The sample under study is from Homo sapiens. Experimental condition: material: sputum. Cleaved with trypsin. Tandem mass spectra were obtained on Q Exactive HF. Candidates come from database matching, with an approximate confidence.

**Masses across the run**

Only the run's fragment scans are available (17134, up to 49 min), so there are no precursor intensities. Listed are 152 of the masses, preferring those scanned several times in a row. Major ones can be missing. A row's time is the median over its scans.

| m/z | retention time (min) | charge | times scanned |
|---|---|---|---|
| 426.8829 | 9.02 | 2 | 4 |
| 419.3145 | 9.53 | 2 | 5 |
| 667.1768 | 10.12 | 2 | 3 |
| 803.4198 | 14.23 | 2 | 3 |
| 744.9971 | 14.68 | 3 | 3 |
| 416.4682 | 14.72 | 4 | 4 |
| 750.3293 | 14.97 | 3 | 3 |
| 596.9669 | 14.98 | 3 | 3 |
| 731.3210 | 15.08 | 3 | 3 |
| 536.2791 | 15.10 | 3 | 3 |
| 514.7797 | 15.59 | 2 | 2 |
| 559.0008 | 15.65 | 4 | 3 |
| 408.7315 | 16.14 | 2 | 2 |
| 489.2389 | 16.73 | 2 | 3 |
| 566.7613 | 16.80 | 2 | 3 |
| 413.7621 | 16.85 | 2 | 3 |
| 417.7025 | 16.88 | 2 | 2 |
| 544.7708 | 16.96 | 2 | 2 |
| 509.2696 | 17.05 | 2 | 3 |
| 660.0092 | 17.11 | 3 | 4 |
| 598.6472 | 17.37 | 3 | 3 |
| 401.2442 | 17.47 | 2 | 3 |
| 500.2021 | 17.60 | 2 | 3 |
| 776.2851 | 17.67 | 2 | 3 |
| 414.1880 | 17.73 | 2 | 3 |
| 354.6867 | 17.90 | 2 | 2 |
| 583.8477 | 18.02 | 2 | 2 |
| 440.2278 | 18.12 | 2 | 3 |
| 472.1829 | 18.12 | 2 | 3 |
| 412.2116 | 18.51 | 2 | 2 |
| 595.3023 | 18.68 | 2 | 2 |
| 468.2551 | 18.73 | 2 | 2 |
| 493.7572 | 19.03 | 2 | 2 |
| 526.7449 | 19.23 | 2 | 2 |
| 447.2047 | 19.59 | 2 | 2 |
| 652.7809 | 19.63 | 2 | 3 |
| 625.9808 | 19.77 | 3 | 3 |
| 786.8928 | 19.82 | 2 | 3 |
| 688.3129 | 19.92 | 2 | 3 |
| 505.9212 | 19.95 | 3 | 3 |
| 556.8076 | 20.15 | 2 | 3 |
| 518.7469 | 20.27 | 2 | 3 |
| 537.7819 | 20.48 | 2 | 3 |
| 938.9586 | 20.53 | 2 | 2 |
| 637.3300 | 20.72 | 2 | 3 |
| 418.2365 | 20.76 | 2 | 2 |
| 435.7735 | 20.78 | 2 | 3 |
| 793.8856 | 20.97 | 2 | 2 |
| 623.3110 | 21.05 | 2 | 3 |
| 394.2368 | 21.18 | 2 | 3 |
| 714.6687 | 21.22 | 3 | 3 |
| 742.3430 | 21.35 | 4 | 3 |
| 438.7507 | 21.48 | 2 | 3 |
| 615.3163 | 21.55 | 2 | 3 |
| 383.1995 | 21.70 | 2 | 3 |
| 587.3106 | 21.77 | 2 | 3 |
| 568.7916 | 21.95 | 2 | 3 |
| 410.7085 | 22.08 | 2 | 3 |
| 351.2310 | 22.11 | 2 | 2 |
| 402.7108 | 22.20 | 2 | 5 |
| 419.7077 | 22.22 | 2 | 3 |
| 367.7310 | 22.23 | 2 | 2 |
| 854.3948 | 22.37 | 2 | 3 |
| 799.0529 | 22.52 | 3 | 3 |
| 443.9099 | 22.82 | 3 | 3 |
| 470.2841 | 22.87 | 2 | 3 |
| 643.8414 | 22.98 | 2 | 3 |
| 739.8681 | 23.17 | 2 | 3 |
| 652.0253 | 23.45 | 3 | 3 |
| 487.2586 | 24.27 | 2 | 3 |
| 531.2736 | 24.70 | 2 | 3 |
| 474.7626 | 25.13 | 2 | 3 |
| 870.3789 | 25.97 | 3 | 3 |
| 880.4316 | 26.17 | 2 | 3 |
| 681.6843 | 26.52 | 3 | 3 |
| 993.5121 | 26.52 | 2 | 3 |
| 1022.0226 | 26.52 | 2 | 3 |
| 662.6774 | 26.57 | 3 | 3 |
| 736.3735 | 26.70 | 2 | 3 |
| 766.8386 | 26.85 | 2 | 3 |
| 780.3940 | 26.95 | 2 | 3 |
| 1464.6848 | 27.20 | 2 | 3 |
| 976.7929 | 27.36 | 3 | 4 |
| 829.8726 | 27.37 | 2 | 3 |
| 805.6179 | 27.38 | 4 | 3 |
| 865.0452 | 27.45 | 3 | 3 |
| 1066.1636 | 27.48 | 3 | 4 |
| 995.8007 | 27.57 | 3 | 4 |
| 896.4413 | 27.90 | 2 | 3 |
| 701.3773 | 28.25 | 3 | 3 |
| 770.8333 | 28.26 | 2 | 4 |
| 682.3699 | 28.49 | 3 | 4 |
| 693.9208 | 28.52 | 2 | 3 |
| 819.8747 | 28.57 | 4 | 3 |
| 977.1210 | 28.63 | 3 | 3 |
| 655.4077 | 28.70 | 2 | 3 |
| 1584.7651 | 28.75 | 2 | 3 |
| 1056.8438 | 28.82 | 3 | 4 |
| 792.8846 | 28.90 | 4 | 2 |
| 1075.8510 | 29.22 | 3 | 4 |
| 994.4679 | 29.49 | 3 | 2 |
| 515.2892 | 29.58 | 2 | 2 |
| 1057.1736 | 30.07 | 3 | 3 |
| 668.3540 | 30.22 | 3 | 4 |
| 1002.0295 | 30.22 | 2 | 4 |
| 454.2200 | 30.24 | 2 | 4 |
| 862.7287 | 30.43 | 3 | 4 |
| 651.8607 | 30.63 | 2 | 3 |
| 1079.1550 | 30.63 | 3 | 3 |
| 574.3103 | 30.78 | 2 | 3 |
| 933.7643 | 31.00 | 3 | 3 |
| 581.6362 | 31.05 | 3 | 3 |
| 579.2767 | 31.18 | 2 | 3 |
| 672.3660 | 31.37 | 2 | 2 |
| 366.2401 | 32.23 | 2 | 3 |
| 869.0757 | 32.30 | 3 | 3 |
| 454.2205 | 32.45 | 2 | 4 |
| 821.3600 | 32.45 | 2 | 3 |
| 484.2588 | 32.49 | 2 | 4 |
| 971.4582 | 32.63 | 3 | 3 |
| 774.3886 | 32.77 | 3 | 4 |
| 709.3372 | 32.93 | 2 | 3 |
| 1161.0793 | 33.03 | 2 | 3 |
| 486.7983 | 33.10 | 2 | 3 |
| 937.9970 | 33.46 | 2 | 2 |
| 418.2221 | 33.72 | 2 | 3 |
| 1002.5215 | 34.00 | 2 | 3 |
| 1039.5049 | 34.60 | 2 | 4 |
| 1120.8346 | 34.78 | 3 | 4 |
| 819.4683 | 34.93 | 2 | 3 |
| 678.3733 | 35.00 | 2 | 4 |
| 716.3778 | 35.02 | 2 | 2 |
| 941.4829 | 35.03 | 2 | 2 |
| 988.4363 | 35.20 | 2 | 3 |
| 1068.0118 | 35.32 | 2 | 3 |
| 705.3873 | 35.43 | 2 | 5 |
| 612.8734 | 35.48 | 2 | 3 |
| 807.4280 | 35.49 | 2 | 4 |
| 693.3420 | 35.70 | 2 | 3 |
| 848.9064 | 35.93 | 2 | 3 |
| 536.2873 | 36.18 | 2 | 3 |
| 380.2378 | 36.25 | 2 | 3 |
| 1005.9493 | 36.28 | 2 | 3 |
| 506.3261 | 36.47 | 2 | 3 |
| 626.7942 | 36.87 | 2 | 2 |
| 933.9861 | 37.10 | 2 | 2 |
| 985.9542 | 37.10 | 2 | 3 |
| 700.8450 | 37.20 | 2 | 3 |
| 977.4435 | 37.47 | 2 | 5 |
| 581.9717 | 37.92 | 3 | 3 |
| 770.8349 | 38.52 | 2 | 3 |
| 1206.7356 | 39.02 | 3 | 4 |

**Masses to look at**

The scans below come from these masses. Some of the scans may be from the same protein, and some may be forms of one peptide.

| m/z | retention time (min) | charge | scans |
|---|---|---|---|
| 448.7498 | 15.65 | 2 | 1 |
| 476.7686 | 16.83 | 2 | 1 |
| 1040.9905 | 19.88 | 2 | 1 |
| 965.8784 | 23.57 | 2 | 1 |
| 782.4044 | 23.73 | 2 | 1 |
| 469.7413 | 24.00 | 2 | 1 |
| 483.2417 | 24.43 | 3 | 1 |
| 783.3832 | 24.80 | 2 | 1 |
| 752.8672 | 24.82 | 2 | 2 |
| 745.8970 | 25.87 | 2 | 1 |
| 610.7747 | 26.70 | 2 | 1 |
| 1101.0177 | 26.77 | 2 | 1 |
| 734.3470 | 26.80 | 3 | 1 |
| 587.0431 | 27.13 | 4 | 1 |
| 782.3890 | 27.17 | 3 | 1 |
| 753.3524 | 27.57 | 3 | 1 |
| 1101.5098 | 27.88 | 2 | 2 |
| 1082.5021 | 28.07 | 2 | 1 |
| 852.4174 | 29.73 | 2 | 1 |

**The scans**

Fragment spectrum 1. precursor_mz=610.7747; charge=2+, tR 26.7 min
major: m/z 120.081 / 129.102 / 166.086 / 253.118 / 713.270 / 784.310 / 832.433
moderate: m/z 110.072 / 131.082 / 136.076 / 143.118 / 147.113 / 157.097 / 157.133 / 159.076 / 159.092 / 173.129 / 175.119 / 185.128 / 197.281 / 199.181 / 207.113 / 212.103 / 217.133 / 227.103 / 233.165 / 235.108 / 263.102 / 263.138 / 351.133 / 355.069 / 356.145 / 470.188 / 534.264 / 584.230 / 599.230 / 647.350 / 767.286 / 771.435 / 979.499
Peak assignments:
| m/z | ion |
|---|---|
| 166.086 | y1 |
| 253.118 | y2 |
| 212.103 | b2 |
| 470.188 | b4 |
| 584.230 | b5 |
| 713.270 | b6 |
| 784.310 | b7 |
| 235.108 | y2-H2O |
| 767.286 | b7-NH3 |
| 131.082 | int AS-CO |
| 157.133 | int AI-CO |
| 159.076 | int AS |
| 185.128 | int AI |
| 227.103 | int PE |
| 356.145 | int PEE |
| 599.230 | int PEENE |
| 120.081 | Imm-F |
Top candidate: NPEENEAIASF
Confidence: confident
Source protein: Pulmonary surfactant-associated protein A1 (SFTPA1, Q8IWL2) (or a close relative)

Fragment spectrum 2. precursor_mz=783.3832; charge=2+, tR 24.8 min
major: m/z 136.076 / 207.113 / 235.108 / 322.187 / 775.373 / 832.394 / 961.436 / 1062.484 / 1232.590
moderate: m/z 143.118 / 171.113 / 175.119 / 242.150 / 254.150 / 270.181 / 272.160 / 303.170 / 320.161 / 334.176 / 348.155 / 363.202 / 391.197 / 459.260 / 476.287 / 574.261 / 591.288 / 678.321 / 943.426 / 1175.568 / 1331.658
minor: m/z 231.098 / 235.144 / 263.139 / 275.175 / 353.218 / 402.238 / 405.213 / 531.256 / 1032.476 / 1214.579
Peak assignments:
| m/z | ion |
|---|---|
| 175.119 | y1 |
| 322.187 | y2 |
| 591.288 | y5 |
| 678.321 | y6 |
| 775.373 | y7 |
| 832.394 | y8 |
| 961.436 | y9 |
| 1062.484 | y10 |
| 1175.568 | y11 |
| 1232.590 | y12 |
| 1331.658 | y13 |
| 235.108 | b2 |
| 334.176 | b3 |
| 391.197 | b4 |
| 574.261 | y5-NH3 |
| 943.426 | y9-H2O |
| 1214.579 | y12-H2O |
| 207.113 | a2 |
| 363.202 | a4 |
| 143.118 | int GL-CO |
| 171.113 | int GL |
| 231.098 | int TE |
| 235.144 | int YV-CO |
| 254.150 | int GLT-H2O |
| 263.139 | int YV |
| 270.181 | int VGL |
| 272.160 | int GLT |
| 320.161 | int YVG |
| 136.076 | Imm-Y |
Top candidate: AYVGLTEGPSPGDFR
Confidence: confident
Source protein: Pulmonary surfactant-associated protein A1 (SFTPA1, Q8IWL2) (or a close relative)

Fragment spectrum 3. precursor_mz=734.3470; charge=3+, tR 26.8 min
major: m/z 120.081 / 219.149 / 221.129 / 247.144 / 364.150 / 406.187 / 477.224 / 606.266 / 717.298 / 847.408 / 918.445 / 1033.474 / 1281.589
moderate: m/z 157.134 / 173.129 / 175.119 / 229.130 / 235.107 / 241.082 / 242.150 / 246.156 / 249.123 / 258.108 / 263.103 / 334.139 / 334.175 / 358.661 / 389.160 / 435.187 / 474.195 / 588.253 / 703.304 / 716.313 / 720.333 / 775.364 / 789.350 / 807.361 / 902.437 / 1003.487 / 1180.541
Peak assignments:
| m/z | ion |
|---|---|
| 175.119 | y1 |
| 246.156 | y2 |
| 406.187 | y3 |
| 477.224 | y4 |
| 606.266 | y5 |
| 847.408 | y7 |
| 918.445 | y8 |
| 1033.474 | y9 |
| 1180.541 | y10 |
| 1281.589 | y11 |
| 247.144 | b2 |
| 334.175 | b3 |
| 720.333 | b7 |
| 807.361 | b8 |
| 389.160 | y3-NH3 |
| 588.253 | y5-H2O |
| 716.313 | y6-H2O |
| 717.298 | y6-NH3 |
| 358.661 | y6-H2O^2+ |
| 703.304 | b7-NH3 |
| 789.350 | b8-H2O |
| 902.437 | b9-H2O |
| 1003.487 | b10-H2O |
| 219.149 | a2 |
| 221.129 | int TF-CO |
| 235.107 | int FS |
| 242.150 | int IQ |
| 249.123 | int TF |
| 258.108 | int QE |
| 263.103 | int FD |
| 334.139 | int FDA |
| 364.150 | int TFD |
| 435.187 | int TFDA |
| 120.081 | Imm-F |
Top candidate: VFSSNGQSITFDAIQEAC[Carbamidomethyl]AR
Confidence: confident
Source protein: Pulmonary surfactant-associated protein A1 (SFTPA1, Q8IWL2) (or a close relative)

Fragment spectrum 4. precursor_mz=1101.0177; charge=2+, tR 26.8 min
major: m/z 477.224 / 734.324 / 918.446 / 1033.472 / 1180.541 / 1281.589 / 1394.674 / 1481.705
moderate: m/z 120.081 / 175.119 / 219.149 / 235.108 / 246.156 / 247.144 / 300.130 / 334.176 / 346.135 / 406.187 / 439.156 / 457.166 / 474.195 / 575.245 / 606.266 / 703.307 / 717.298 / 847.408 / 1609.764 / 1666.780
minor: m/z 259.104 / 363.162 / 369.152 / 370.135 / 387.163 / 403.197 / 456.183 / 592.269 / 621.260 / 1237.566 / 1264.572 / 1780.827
Same neutral mass as scan 3, in a different charge state and at about the same time. The peaks in common include scan 3's y3, y4, y5, y7, y8, y9, y10 and y11.
Peak assignments:
| m/z | ion |
|---|---|
| 175.119 | y1 |
| 246.156 | y2 |
| 406.187 | y3 |
| 477.224 | y4 |
| 606.266 | y5 |
| 734.324 | y6 |
| 847.408 | y7 |
| 918.446 | y8 |
| 1033.472 | y9 |
| 1180.541 | y10 |
| 1281.589 | y11 |
| 1394.674 | y12 |
| 1481.705 | y13 |
| 1609.764 | y14 |
| 1666.780 | y15 |
| 1780.827 | y16 |
| 247.144 | b2 |
| 334.176 | b3 |
| 592.269 | b6 |
| 717.298 | y6-NH3 |
| 1264.572 | y11-NH3 |
| 403.197 | b4-H2O |
| 575.245 | b6-NH3 |
| 703.307 | b7-NH3 |
| 219.149 | a2 |
| 235.108 | int FS |
| 259.104 | int SNG |
| 300.130 | int NGQ |
| 346.135 | int SSNG |
| 387.163 | int SNGQ |
| 120.081 | Imm-F |
Top candidate: VFSSNGQSITFDAIQEAC[Carbamidomethyl]AR
Confidence: confident
Source protein: Pulmonary surfactant-associated protein A1 (SFTPA1, Q8IWL2) (or a close relative)

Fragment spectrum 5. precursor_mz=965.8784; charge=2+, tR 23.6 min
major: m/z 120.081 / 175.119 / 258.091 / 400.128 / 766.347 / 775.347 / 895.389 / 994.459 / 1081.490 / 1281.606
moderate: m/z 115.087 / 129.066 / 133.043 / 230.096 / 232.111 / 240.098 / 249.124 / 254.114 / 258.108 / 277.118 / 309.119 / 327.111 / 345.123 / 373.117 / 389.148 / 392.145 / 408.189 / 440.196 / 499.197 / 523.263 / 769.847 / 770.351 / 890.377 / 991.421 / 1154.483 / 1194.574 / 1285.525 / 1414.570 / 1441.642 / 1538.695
Peak assignments:
| m/z | ion |
|---|---|
| 175.119 | y1 |
| 775.347 | y6 |
| 890.377 | y7 |
| 991.421 | y8 |
| 1154.483 | y9 |
| 1285.525 | y10 |
| 1414.570 | y11 |
| 258.108 | b2 |
| 240.098 | b2-H2O |
| 400.128 | b3-H2O |
| 499.197 | b4-H2O |
| 389.148 | int C[Carbamidomethyl]VE |
| 133.043 | Imm-C(cam) |
Top candidate: EQC[Carbamidomethyl]VEMYTDGQWNDR
Confidence: probable
Source protein: Pulmonary surfactant-associated protein A1 (SFTPA1, Q8IWL2) (or a close relative)

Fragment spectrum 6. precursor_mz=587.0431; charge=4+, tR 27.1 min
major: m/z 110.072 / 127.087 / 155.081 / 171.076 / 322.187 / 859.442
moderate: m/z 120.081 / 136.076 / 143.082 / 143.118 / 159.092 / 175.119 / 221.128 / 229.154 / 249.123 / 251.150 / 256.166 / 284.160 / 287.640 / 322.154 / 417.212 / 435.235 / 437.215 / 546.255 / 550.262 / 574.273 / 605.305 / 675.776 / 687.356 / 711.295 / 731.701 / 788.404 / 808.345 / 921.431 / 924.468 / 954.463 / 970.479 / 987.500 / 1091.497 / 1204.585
Peak assignments:
| m/z | ion |
|---|---|
| 175.119 | y1 |
| 322.187 | y2 |
| 437.215 | y3 |
| 574.273 | y4 |
| 287.640 | y4^2+ |
| 687.356 | y5 |
| 788.404 | y6 |
| 859.442 | y7 |
| 954.463 | y16^2+ |
| 155.081 | b2 |
| 970.479 | y8-NH3 |
| 127.087 | a2 |
| 143.082 | int P[Oxidation]G-CO |
| 171.076 | int P[Oxidation]G |
| 251.150 | int HL |
| 284.160 | int P[Oxidation]GL |
| 435.235 | int LP[Oxidation]AH |
| 550.262 | int P[Oxidation]AHLD |
| 605.305 | int P[Oxidation]GLP[Oxidation]AH |
| 110.072 | Imm-H |
| 120.081 | Imm-F |
Top candidate: GPP[Oxidation]GLP[Oxidation]AHLDEELQATLHDFR
Confidence: possible
Also possible: GPP[Oxidation]GLPAH[Oxidation]LDEELQATLHDFR - unlikely
Positional isomers that this scan does not fully resolve.
Source protein: Pulmonary surfactant-associated protein A1 (SFTPA1, Q8IWL2) (or a close relative), if the peptide is right

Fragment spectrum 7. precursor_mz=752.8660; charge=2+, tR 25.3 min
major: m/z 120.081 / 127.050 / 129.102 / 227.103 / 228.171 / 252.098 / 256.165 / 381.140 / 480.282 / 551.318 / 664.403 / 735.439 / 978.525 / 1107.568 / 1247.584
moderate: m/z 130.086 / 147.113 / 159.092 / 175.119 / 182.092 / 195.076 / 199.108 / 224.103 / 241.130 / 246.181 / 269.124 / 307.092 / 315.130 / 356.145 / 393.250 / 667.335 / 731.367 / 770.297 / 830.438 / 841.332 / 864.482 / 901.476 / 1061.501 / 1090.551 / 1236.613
Peak assignments:
| m/z | ion |
|---|---|
| 147.113 | y1 |
| 246.181 | y2 |
| 393.250 | y3 |
| 480.282 | y4 |
| 551.318 | y5 |
| 664.403 | y6 |
| 735.439 | y7 |
| 864.482 | y8 |
| 978.525 | y9 |
| 1107.568 | y10 |
| 1236.613 | y11 |
| 667.335 | y12^2+ |
| 269.124 | b2 |
| 770.297 | b6 |
| 841.332 | b7 |
| 129.102 | y1-H2O |
| 130.086 | y1-NH3 |
| 228.171 | y2-H2O |
| 1090.551 | y10-NH3 |
| 252.098 | b2-NH3 |
| 381.140 | b3-NH3 |
| 241.130 | a2 |
| 199.108 | int PE-CO |
| 227.103 | int PE |
| 256.165 | int AIA |
| 315.130 | int NEA |
| 356.145 | int PEE |
| 120.081 | Imm-F |
Top candidate: [Carbamidomethyl]-NPEENEAIASFVK
Confidence: likely
Source protein: Pulmonary surfactant-associated protein A1 (SFTPA1, Q8IWL2) (or a close relative), if the peptide is right

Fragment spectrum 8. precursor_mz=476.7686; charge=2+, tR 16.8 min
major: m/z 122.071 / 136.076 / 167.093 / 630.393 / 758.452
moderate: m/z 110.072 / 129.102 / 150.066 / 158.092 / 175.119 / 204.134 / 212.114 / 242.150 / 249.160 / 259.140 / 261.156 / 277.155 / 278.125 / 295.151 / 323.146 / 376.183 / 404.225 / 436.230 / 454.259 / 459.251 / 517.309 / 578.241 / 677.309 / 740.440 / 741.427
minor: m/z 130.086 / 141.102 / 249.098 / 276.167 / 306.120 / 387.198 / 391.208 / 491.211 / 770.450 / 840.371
Peak assignments:
| m/z | ion |
|---|---|
| 175.119 | y1 |
| 276.167 | y2 |
| 404.225 | y3 |
| 517.309 | y4 |
| 630.393 | y5 |
| 758.452 | y6 |
| 323.146 | b2 |
| 436.230 | b3 |
| 158.092 | y1-NH3 |
| 259.140 | y2-NH3 |
| 387.198 | y3-NH3 |
| 740.440 | y6-H2O |
| 741.427 | y6-NH3 |
| 306.120 | b2-NH3 |
| 167.093 | a1 |
| 295.151 | a2 |
| 242.150 | int QI |
| 110.072 | Imm-H |
Top candidate: [Carbamidomethyl]-HQILQTR
Confidence: possible
Also possible: H[Carbamidomethyl]QILQTR - unlikely
Positional isomers that this scan does not fully resolve.
Source protein: Pulmonary surfactant-associated protein A1 (SFTPA1, Q8IWL2) (or a close relative)

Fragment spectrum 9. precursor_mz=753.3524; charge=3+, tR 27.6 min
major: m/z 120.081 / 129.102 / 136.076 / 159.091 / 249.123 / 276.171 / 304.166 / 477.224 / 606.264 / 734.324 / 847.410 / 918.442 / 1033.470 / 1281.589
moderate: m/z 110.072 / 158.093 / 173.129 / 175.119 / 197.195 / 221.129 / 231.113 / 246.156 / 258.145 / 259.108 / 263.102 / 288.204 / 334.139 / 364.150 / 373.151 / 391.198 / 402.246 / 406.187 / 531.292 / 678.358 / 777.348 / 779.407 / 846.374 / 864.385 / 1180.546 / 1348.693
Relative to scan 4, the neutral mass is about 57.01 Da heavier. The peaks in common include scan 4's y4, y5, y6, y7, y8, y9, y10 and y11. Shifted by that mass: scan 4's b2 to 304.166, b3 to 391.198.
Peak assignments:
| m/z | ion |
|---|---|
| 175.119 | y1 |
| 246.156 | y2 |
| 406.187 | y3 |
| 477.224 | y4 |
| 606.264 | y5 |
| 734.324 | y6 |
| 847.410 | y7 |
| 918.442 | y8 |
| 1033.470 | y9 |
| 1180.546 | y10 |
| 1281.589 | y11 |
| 304.166 | b2 |
| 391.198 | b3 |
| 777.348 | b7 |
| 864.385 | b8 |
| 158.093 | y1-NH3 |
| 846.374 | b8-H2O |
| 129.102 | a1 |
| 276.171 | a2 |
| 221.129 | int TF-CO |
| 231.113 | int TF-H2O |
| 249.123 | int TF |
| 263.102 | int FD |
| 334.139 | int FDA |
| 364.150 | int TFD |
| 120.081 | Imm-F |
Top candidate: [Carbamidomethyl]-VFSSNGQSITFDAIQEAC[Carbamidomethyl]AR
Confidence: likely
Source protein: Pulmonary surfactant-associated protein A1 (SFTPA1, Q8IWL2) (or a close relative), if the peptide is right

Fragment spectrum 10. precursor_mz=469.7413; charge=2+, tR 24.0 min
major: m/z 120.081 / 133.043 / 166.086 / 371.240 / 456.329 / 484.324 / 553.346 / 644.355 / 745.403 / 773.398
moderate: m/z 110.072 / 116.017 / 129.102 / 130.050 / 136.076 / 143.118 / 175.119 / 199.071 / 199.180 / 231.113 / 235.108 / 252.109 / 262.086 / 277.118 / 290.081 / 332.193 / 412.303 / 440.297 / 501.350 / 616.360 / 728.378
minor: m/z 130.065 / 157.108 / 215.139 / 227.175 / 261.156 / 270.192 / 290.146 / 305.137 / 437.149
Peak assignments:
| m/z | ion |
|---|---|
| 166.086 | y1 |
| 270.192 | b2 |
| 371.240 | b3 |
| 484.324 | b4 |
| 644.355 | b5 |
| 773.398 | b6 |
| 277.118 | y2-H2O |
| 437.149 | y3-H2O |
| 456.329 | a4 |
| 616.360 | a5 |
| 745.403 | a6 |
| 215.139 | int LT |
| 262.086 | int C[Carbamidomethyl]E-CO |
| 290.081 | int C[Carbamidomethyl]E |
| 120.081 | Imm-F |
| 133.043 | Imm-C(cam) |
Top candidate: RLTIC[Carbamidomethyl]EF
Confidence: confident
Source protein: Pulmonary surfactant-associated protein A1 (SFTPA1, Q8IWL2) (or a close relative)

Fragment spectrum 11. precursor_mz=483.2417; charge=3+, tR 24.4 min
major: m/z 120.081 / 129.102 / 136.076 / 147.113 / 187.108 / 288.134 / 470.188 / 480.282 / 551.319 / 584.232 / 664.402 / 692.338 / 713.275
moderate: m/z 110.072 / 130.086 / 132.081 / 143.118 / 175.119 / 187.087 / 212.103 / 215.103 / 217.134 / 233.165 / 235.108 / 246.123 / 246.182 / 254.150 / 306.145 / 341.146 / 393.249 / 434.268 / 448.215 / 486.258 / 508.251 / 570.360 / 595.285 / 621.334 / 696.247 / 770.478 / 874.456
Relative to scan 1, the neutral mass is about 227.17 Da heavier. Shared peaks include that scan's b2, b4, b5 and b6. Moved by the same mass: that scan's y1 to 393.249 (y3 here), y2 to 480.282 (y4 here).
Peak assignments:
| m/z | ion |
|---|---|
| 147.113 | y1 |
| 246.182 | y2 |
| 393.249 | y3 |
| 480.282 | y4 |
| 551.319 | y5 |
| 664.402 | y6 |
| 212.103 | b2 |
| 341.146 | b3 |
| 470.188 | b4 |
| 584.232 | b5 |
| 713.275 | b6 |
| 129.102 | y1-H2O |
| 130.086 | y1-NH3 |
| 696.247 | b6-NH3 |
| 235.108 | int SF |
| 288.134 | int ASF-H2O |
| 306.145 | int ASF |
| 120.081 | Imm-F |
Top candidate: NPEENEAIASFVK
Confidence: confident
Source protein: Pulmonary surfactant-associated protein A1 (SFTPA1, Q8IWL2) (or a close relative)

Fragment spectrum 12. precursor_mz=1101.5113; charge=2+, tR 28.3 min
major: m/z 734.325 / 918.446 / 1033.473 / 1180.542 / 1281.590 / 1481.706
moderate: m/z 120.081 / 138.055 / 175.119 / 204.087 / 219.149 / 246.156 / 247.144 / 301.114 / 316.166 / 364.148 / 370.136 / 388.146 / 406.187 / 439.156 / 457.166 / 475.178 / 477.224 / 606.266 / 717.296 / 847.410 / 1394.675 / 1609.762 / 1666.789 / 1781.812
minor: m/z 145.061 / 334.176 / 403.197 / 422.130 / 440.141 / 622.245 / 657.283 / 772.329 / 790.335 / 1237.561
Compared with scan 4, the neutral mass is about 0.99 Da heavier. The peaks in common include scan 4's y8, y9, y10, y11, y12, y13, y14 and y15. Shifted by that mass: scan 4's y16 to 1781.812.
Peak assignments:
| m/z | ion |
|---|---|
| 175.119 | y1 |
| 246.156 | y2 |
| 406.187 | y3 |
| 477.224 | y4 |
| 606.266 | y5 |
| 734.325 | y6 |
| 847.410 | y7 |
| 918.446 | y8 |
| 1033.473 | y9 |
| 1180.542 | y10 |
| 1281.590 | y11 |
| 1394.675 | y12 |
| 1481.706 | y13 |
| 1609.762 | y14 |
| 1666.789 | y15 |
| 1781.812 | y16 |
| 247.144 | b2 |
| 334.176 | b3 |
| 717.296 | y6-NH3 |
| 316.166 | b3-H2O |
| 403.197 | b4-H2O |
| 790.335 | b8-H2O |
| 219.149 | a2 |
| 301.114 | int N[Deamidated]GQ |
| 364.148 | int TFD |
| 388.146 | int SN[Deamidated]GQ |
| 120.081 | Imm-F |
Top candidate: VFSSN[Deamidated]GQSITFDAIQEAC[Carbamidomethyl]AR
Confidence: confident
Source protein: Pulmonary surfactant-associated protein A1 (SFTPA1, Q8IWL2) (or a close relative)

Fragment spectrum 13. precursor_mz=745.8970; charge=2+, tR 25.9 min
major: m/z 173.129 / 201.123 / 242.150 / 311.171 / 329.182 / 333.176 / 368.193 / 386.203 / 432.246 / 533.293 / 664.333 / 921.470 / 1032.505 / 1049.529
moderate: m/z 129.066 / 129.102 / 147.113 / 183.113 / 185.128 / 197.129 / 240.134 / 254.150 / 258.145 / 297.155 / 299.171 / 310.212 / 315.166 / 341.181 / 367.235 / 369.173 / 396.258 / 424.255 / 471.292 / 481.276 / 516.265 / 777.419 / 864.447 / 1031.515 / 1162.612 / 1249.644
Peak assignments:
| m/z | ion |
|---|---|
| 147.113 | y1 |
| 333.176 | y3 |
| 432.246 | y4 |
| 533.293 | y5 |
| 664.333 | y6 |
| 777.419 | y7 |
| 864.447 | y8 |
| 921.470 | y9 |
| 1049.529 | y10 |
| 1162.612 | y11 |
| 1249.644 | y12 |
| 129.066 | b2 |
| 242.150 | b3 |
| 329.182 | b4 |
| 129.102 | y1-H2O |
| 258.145 | y2-H2O |
| 315.166 | y3-H2O |
| 516.265 | y5-NH3 |
| 1031.515 | y10-H2O |
| 1032.505 | y10-NH3 |
| 311.171 | b4-H2O |
| 424.255 | b5-H2O |
| 173.129 | int LS-CO |
| 183.113 | int LS-H2O |
| 185.128 | int AL |
| 201.123 | int LS |
| 299.171 | int LQG |
| 386.203 | int SLQG |
Top candidate: GALSLQGSIMTVGEK
Confidence: confident
Source protein: Pulmonary surfactant-associated protein A1 (SFTPA1, Q8IWL2) (or a close relative)

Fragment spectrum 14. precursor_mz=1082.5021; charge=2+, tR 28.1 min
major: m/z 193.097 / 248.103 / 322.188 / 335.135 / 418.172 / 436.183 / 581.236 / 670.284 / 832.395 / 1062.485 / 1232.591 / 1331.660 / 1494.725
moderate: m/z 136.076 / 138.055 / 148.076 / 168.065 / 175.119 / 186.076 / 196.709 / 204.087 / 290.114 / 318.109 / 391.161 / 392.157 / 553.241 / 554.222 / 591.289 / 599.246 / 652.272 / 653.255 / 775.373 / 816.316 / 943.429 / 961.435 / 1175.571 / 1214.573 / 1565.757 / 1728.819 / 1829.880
Relative to scan 2, the neutral mass is about 598.24 Da heavier. The peaks in common include that scan's y5, y7, y8, y9, y10, y11, y12 and y13.
Peak assignments:
| m/z | ion |
|---|---|
| 175.119 | y1 |
| 322.188 | y2 |
| 591.289 | y5 |
| 775.373 | y7 |
| 832.395 | y8 |
| 961.435 | y9 |
| 1062.485 | y10 |
| 1175.571 | y11 |
| 1232.591 | y12 |
| 1331.660 | y13 |
| 1494.725 | y14 |
| 1565.757 | y15 |
| 1728.819 | y16 |
| 1829.880 | y17 |
| 335.135 | b2 |
| 436.183 | b3 |
| 599.246 | b4 |
| 670.284 | b5 |
| 943.429 | y9-H2O |
| 1214.573 | y12-H2O |
| 318.109 | b2-NH3 |
| 418.172 | b3-H2O |
| 581.236 | b4-H2O |
| 652.272 | b5-H2O |
| 653.255 | b5-NH3 |
| 816.316 | b6-NH3 |
| 193.097 | a1 |
| 136.076 | Imm-Y |
Top candidate: [Carbamidomethyl]-YNTYAYVGLTEGPSPGDFR
Confidence: possible
Source protein: Pulmonary surfactant-associated protein A1 (SFTPA1, Q8IWL2) (or a close relative), if the peptide is right

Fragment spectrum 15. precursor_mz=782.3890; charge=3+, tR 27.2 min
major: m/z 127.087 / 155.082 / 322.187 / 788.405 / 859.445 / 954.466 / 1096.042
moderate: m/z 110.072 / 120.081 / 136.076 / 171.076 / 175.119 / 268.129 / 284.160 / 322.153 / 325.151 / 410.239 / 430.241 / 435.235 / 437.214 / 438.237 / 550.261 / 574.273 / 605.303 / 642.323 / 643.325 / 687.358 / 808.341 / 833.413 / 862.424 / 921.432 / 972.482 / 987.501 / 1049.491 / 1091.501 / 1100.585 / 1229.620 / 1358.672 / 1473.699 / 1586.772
Peak assignments:
| m/z | ion |
|---|---|
| 175.119 | y1 |
| 322.187 | y2 |
| 437.214 | y3 |
| 574.273 | y4 |
| 687.358 | y5 |
| 788.405 | y6 |
| 859.445 | y7 |
| 1100.585 | y9 |
| 1229.620 | y10 |
| 1473.699 | y12 |
| 1586.772 | y13 |
| 862.424 | y14^2+ |
| 954.466 | y16^2+ |
| 1096.042 | y19^2+ |
| 155.082 | b2 |
| 268.129 | b3 |
| 325.151 | b4 |
| 438.237 | b5 |
| 127.087 | a2 |
| 410.239 | a5 |
| 171.076 | int P[Oxidation]G |
| 284.160 | int P[Oxidation]GL |
| 322.153 | int P[Oxidation]AH |
| 435.235 | int LP[Oxidation]AH |
| 550.261 | int P[Oxidation]AHLD |
| 605.303 | int P[Oxidation]GLP[Oxidation]AH |
| 110.072 | Imm-H |
| 120.081 | Imm-F |
Top candidate: GPP[Oxidation]GLP[Oxidation]AHLDEELQATLHDFR
Confidence: likely
Source protein: Pulmonary surfactant-associated protein A1 (SFTPA1, Q8IWL2) (or a close relative), if the peptide is right

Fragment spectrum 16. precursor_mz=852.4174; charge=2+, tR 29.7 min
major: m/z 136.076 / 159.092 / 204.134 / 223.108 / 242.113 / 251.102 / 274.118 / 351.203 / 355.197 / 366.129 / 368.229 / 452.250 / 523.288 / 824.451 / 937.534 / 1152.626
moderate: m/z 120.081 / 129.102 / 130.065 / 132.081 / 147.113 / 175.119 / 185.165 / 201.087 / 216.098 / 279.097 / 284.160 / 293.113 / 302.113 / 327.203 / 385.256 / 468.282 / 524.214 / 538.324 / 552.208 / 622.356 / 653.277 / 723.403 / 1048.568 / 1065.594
Peak assignments:
| m/z | ion |
|---|---|
| 147.113 | y1 |
| 204.134 | y2 |
| 351.203 | y3 |
| 452.250 | y4 |
| 523.288 | y5 |
| 622.356 | y6 |
| 723.403 | y7 |
| 824.451 | y8 |
| 937.534 | y9 |
| 1065.594 | y10 |
| 1152.626 | y11 |
| 251.102 | b2 |
| 366.129 | b3 |
| 552.208 | b4 |
| 129.102 | y1-H2O |
| 1048.568 | y10-NH3 |
| 223.108 | a2 |
| 524.214 | a4 |
| 216.098 | int SQ |
| 274.118 | int WS |
| 279.097 | int YD |
| 302.113 | int DW |
| 120.081 | Imm-F |
| 136.076 | Imm-Y |
| 159.092 | Imm-W |
Top candidate: SYDWSQITTVATFGK
Confidence: confident
Source protein: Di-N-acetylchitobiase (CTBS, Q01459)

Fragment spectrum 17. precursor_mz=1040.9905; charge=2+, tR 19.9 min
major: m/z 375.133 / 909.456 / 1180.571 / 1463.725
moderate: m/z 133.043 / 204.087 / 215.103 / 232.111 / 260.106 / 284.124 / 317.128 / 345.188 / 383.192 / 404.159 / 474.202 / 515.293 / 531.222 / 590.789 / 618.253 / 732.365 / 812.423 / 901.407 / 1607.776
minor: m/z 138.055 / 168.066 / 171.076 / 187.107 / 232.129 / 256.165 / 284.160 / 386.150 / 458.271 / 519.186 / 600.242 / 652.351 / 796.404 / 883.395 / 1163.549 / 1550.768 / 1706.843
Peak assignments:
| m/z | ion |
|---|---|
| 345.188 | y3 |
| 458.271 | y4 |
| 515.293 | y5 |
| 652.351 | y6 |
| 796.404 | y8 |
| 909.456 | y9 |
| 1180.571 | y12 |
| 590.789 | y12^2+ |
| 1463.725 | y15 |
| 732.365 | y15^2+ |
| 1550.768 | y16 |
| 1607.776 | y17 |
| 1706.843 | y18 |
| 215.103 | b2 |
| 375.133 | b3 |
| 474.202 | b4 |
| 531.222 | b5 |
| 618.253 | b6 |
| 901.407 | b9 |
| 1163.549 | y12-NH3 |
| 600.242 | b6-H2O |
| 883.395 | b9-H2O |
| 187.107 | a2 |
| 171.076 | int P[Oxidation]G |
| 232.111 | int VC[Carbamidomethyl]-CO |
| 260.106 | int VC[Carbamidomethyl] |
| 284.160 | int P[Oxidation]GI |
| 317.128 | int C[Carbamidomethyl]VG |
| 404.159 | int C[Carbamidomethyl]VGS |
| 133.043 | Imm-C(cam) |
Top candidate: DVC[Carbamidomethyl]VGSP[Oxidation]GIP[Oxidation]GTP[Oxidation]GSHGLP[Oxidation]GR
Confidence: likely
Source protein: Pulmonary surfactant-associated protein A1 (SFTPA1, Q8IWL2) (or a close relative), if the peptide is right

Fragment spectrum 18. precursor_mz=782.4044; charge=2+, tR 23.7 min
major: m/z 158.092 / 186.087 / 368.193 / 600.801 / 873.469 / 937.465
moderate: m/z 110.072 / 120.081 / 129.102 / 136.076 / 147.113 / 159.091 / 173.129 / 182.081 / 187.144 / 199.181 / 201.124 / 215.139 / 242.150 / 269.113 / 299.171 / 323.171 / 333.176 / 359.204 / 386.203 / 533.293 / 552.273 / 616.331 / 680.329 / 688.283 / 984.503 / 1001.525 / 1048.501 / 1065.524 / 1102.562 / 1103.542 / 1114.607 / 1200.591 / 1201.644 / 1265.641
Against scan 13, this peptide measures about 73.01 Da heavier. The peaks in common include that scan's y1, y3 and y5. Shifted by that mass: that scan's y8 to 937.465 (y9 here).
Peak assignments:
| m/z | ion |
|---|---|
| 147.113 | y1 |
| 333.176 | y3 |
| 533.293 | y5 |
| 680.329 | y6 |
| 937.465 | y9 |
| 1065.524 | y10 |
| 1265.641 | y12 |
| 186.087 | b2 |
| 299.171 | b3 |
| 386.203 | b4 |
| 129.102 | y1-H2O |
| 616.331 | y6-CH4SO |
| 873.469 | y9-CH4SO |
| 1001.525 | y10-CH4SO |
| 1048.501 | y10-NH3 |
| 1114.607 | y11-CH4SO |
| 1201.644 | y12-CH4SO |
| 368.193 | b4-H2O |
| 158.092 | a2 |
| 173.129 | int LS-CO |
| 201.124 | int LS |
| 242.150 | int LQ |
Top candidate: [Carbamidomethyl]-GALSLQGSIM[Oxidation]TVGEK
Confidence: likely
Source protein: Pulmonary surfactant-associated protein A1 (SFTPA1, Q8IWL2) (or a close relative), if the peptide is right

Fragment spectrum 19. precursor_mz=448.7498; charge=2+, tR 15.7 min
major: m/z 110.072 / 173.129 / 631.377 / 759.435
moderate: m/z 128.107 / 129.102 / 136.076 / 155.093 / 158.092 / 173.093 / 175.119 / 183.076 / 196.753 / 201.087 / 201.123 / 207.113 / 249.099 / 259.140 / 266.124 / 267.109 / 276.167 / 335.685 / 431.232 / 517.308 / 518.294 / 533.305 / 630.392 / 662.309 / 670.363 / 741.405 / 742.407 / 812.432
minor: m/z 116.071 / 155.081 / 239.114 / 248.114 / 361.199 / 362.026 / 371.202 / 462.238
Peak assignments:
| m/z | ion |
|---|---|
| 175.119 | y1 |
| 276.167 | y2 |
| 518.294 | y4 |
| 631.377 | y5 |
| 759.435 | y6 |
| 266.124 | b2 |
| 158.092 | y1-NH3 |
| 259.140 | y2-NH3 |
| 742.407 | y6-NH3 |
| 248.114 | b2-H2O |
| 249.099 | b2-NH3 |
| 361.199 | b3-H2O |
| 110.072 | Imm-H |
Top candidate: HQILQ[Deamidated]TR
Confidence: confident
Source protein: Pulmonary surfactant-associated protein A1 (SFTPA1, Q8IWL2) (or a close relative)

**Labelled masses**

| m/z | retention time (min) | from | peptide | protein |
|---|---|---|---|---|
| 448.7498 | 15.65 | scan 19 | HQILQ[Deamidated]TR | SFTPA1 (or a close relative) |
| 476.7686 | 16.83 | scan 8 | [Carbamidomethyl]-HQILQTR (site uncertain) | SFTPA1 (or a close relative) |
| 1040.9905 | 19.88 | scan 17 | DVC[Carbamidomethyl]VGSP[Oxidation]GIP[Oxidation]GTP[Oxidation]GSHGLP[Oxidation]GR (uncertain) | SFTPA1 (or a close relative), if the peptide is right |
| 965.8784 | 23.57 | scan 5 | EQC[Carbamidomethyl]VEMYTDGQWNDR | SFTPA1 (or a close relative) |
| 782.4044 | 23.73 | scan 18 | [Carbamidomethyl]-GALSLQGSIM[Oxidation]TVGEK (uncertain) | SFTPA1 (or a close relative), if the peptide is right |
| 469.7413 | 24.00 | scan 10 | RLTIC[Carbamidomethyl]EF | SFTPA1 (or a close relative) |
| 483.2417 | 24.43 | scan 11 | NPEENEAIASFVK | SFTPA1 (or a close relative) |
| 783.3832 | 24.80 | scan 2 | AYVGLTEGPSPGDFR | SFTPA1 (or a close relative) |
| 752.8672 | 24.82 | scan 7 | [Carbamidomethyl]-NPEENEAIASFVK (uncertain) | SFTPA1 (or a close relative), if the peptide is right |
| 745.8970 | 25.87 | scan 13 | GALSLQGSIMTVGEK | SFTPA1 (or a close relative) |
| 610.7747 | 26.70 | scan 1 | NPEENEAIASF | SFTPA1 (or a close relative) |
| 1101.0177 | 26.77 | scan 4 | VFSSNGQSITFDAIQEAC[Carbamidomethyl]AR | SFTPA1 (or a close relative) |
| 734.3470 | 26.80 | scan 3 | VFSSNGQSITFDAIQEAC[Carbamidomethyl]AR | SFTPA1 (or a close relative) |
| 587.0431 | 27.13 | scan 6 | GPP[Oxidation]GLP[Oxidation]AHLDEELQATLHDFR (only a guess) | SFTPA1 (or a close relative), if the peptide is right |
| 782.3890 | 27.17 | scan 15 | GPP[Oxidation]GLP[Oxidation]AHLDEELQATLHDFR (uncertain) | SFTPA1 (or a close relative), if the peptide is right |
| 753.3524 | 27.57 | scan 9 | [Carbamidomethyl]-VFSSNGQSITFDAIQEAC[Carbamidomethyl]AR (uncertain) | SFTPA1 (or a close relative), if the peptide is right |
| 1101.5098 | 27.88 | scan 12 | VFSSN[Deamidated]GQSITFDAIQEAC[Carbamidomethyl]AR | SFTPA1 (or a close relative) |
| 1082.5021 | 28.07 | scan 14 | [Carbamidomethyl]-YNTYAYVGLTEGPSPGDFR (uncertain) | SFTPA1 (or a close relative), if the peptide is right |
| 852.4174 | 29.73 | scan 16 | SYDWSQITTVATFGK | CTBS |

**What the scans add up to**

- Scans 1, 2, 3, 4, 5, 8, 10, 11, 12, 13 and 19: 8 peptides of Pulmonary surfactant-associated protein A1 (SFTPA1, Q8IWL2). These scans cover residues 116-157, 167-179, 185-199, 222-236 and 242-248 of its 248 residues. Each could also come from a close relative. Scans 6, 7, 9, 14, 15, 17 and 18 may belong here too.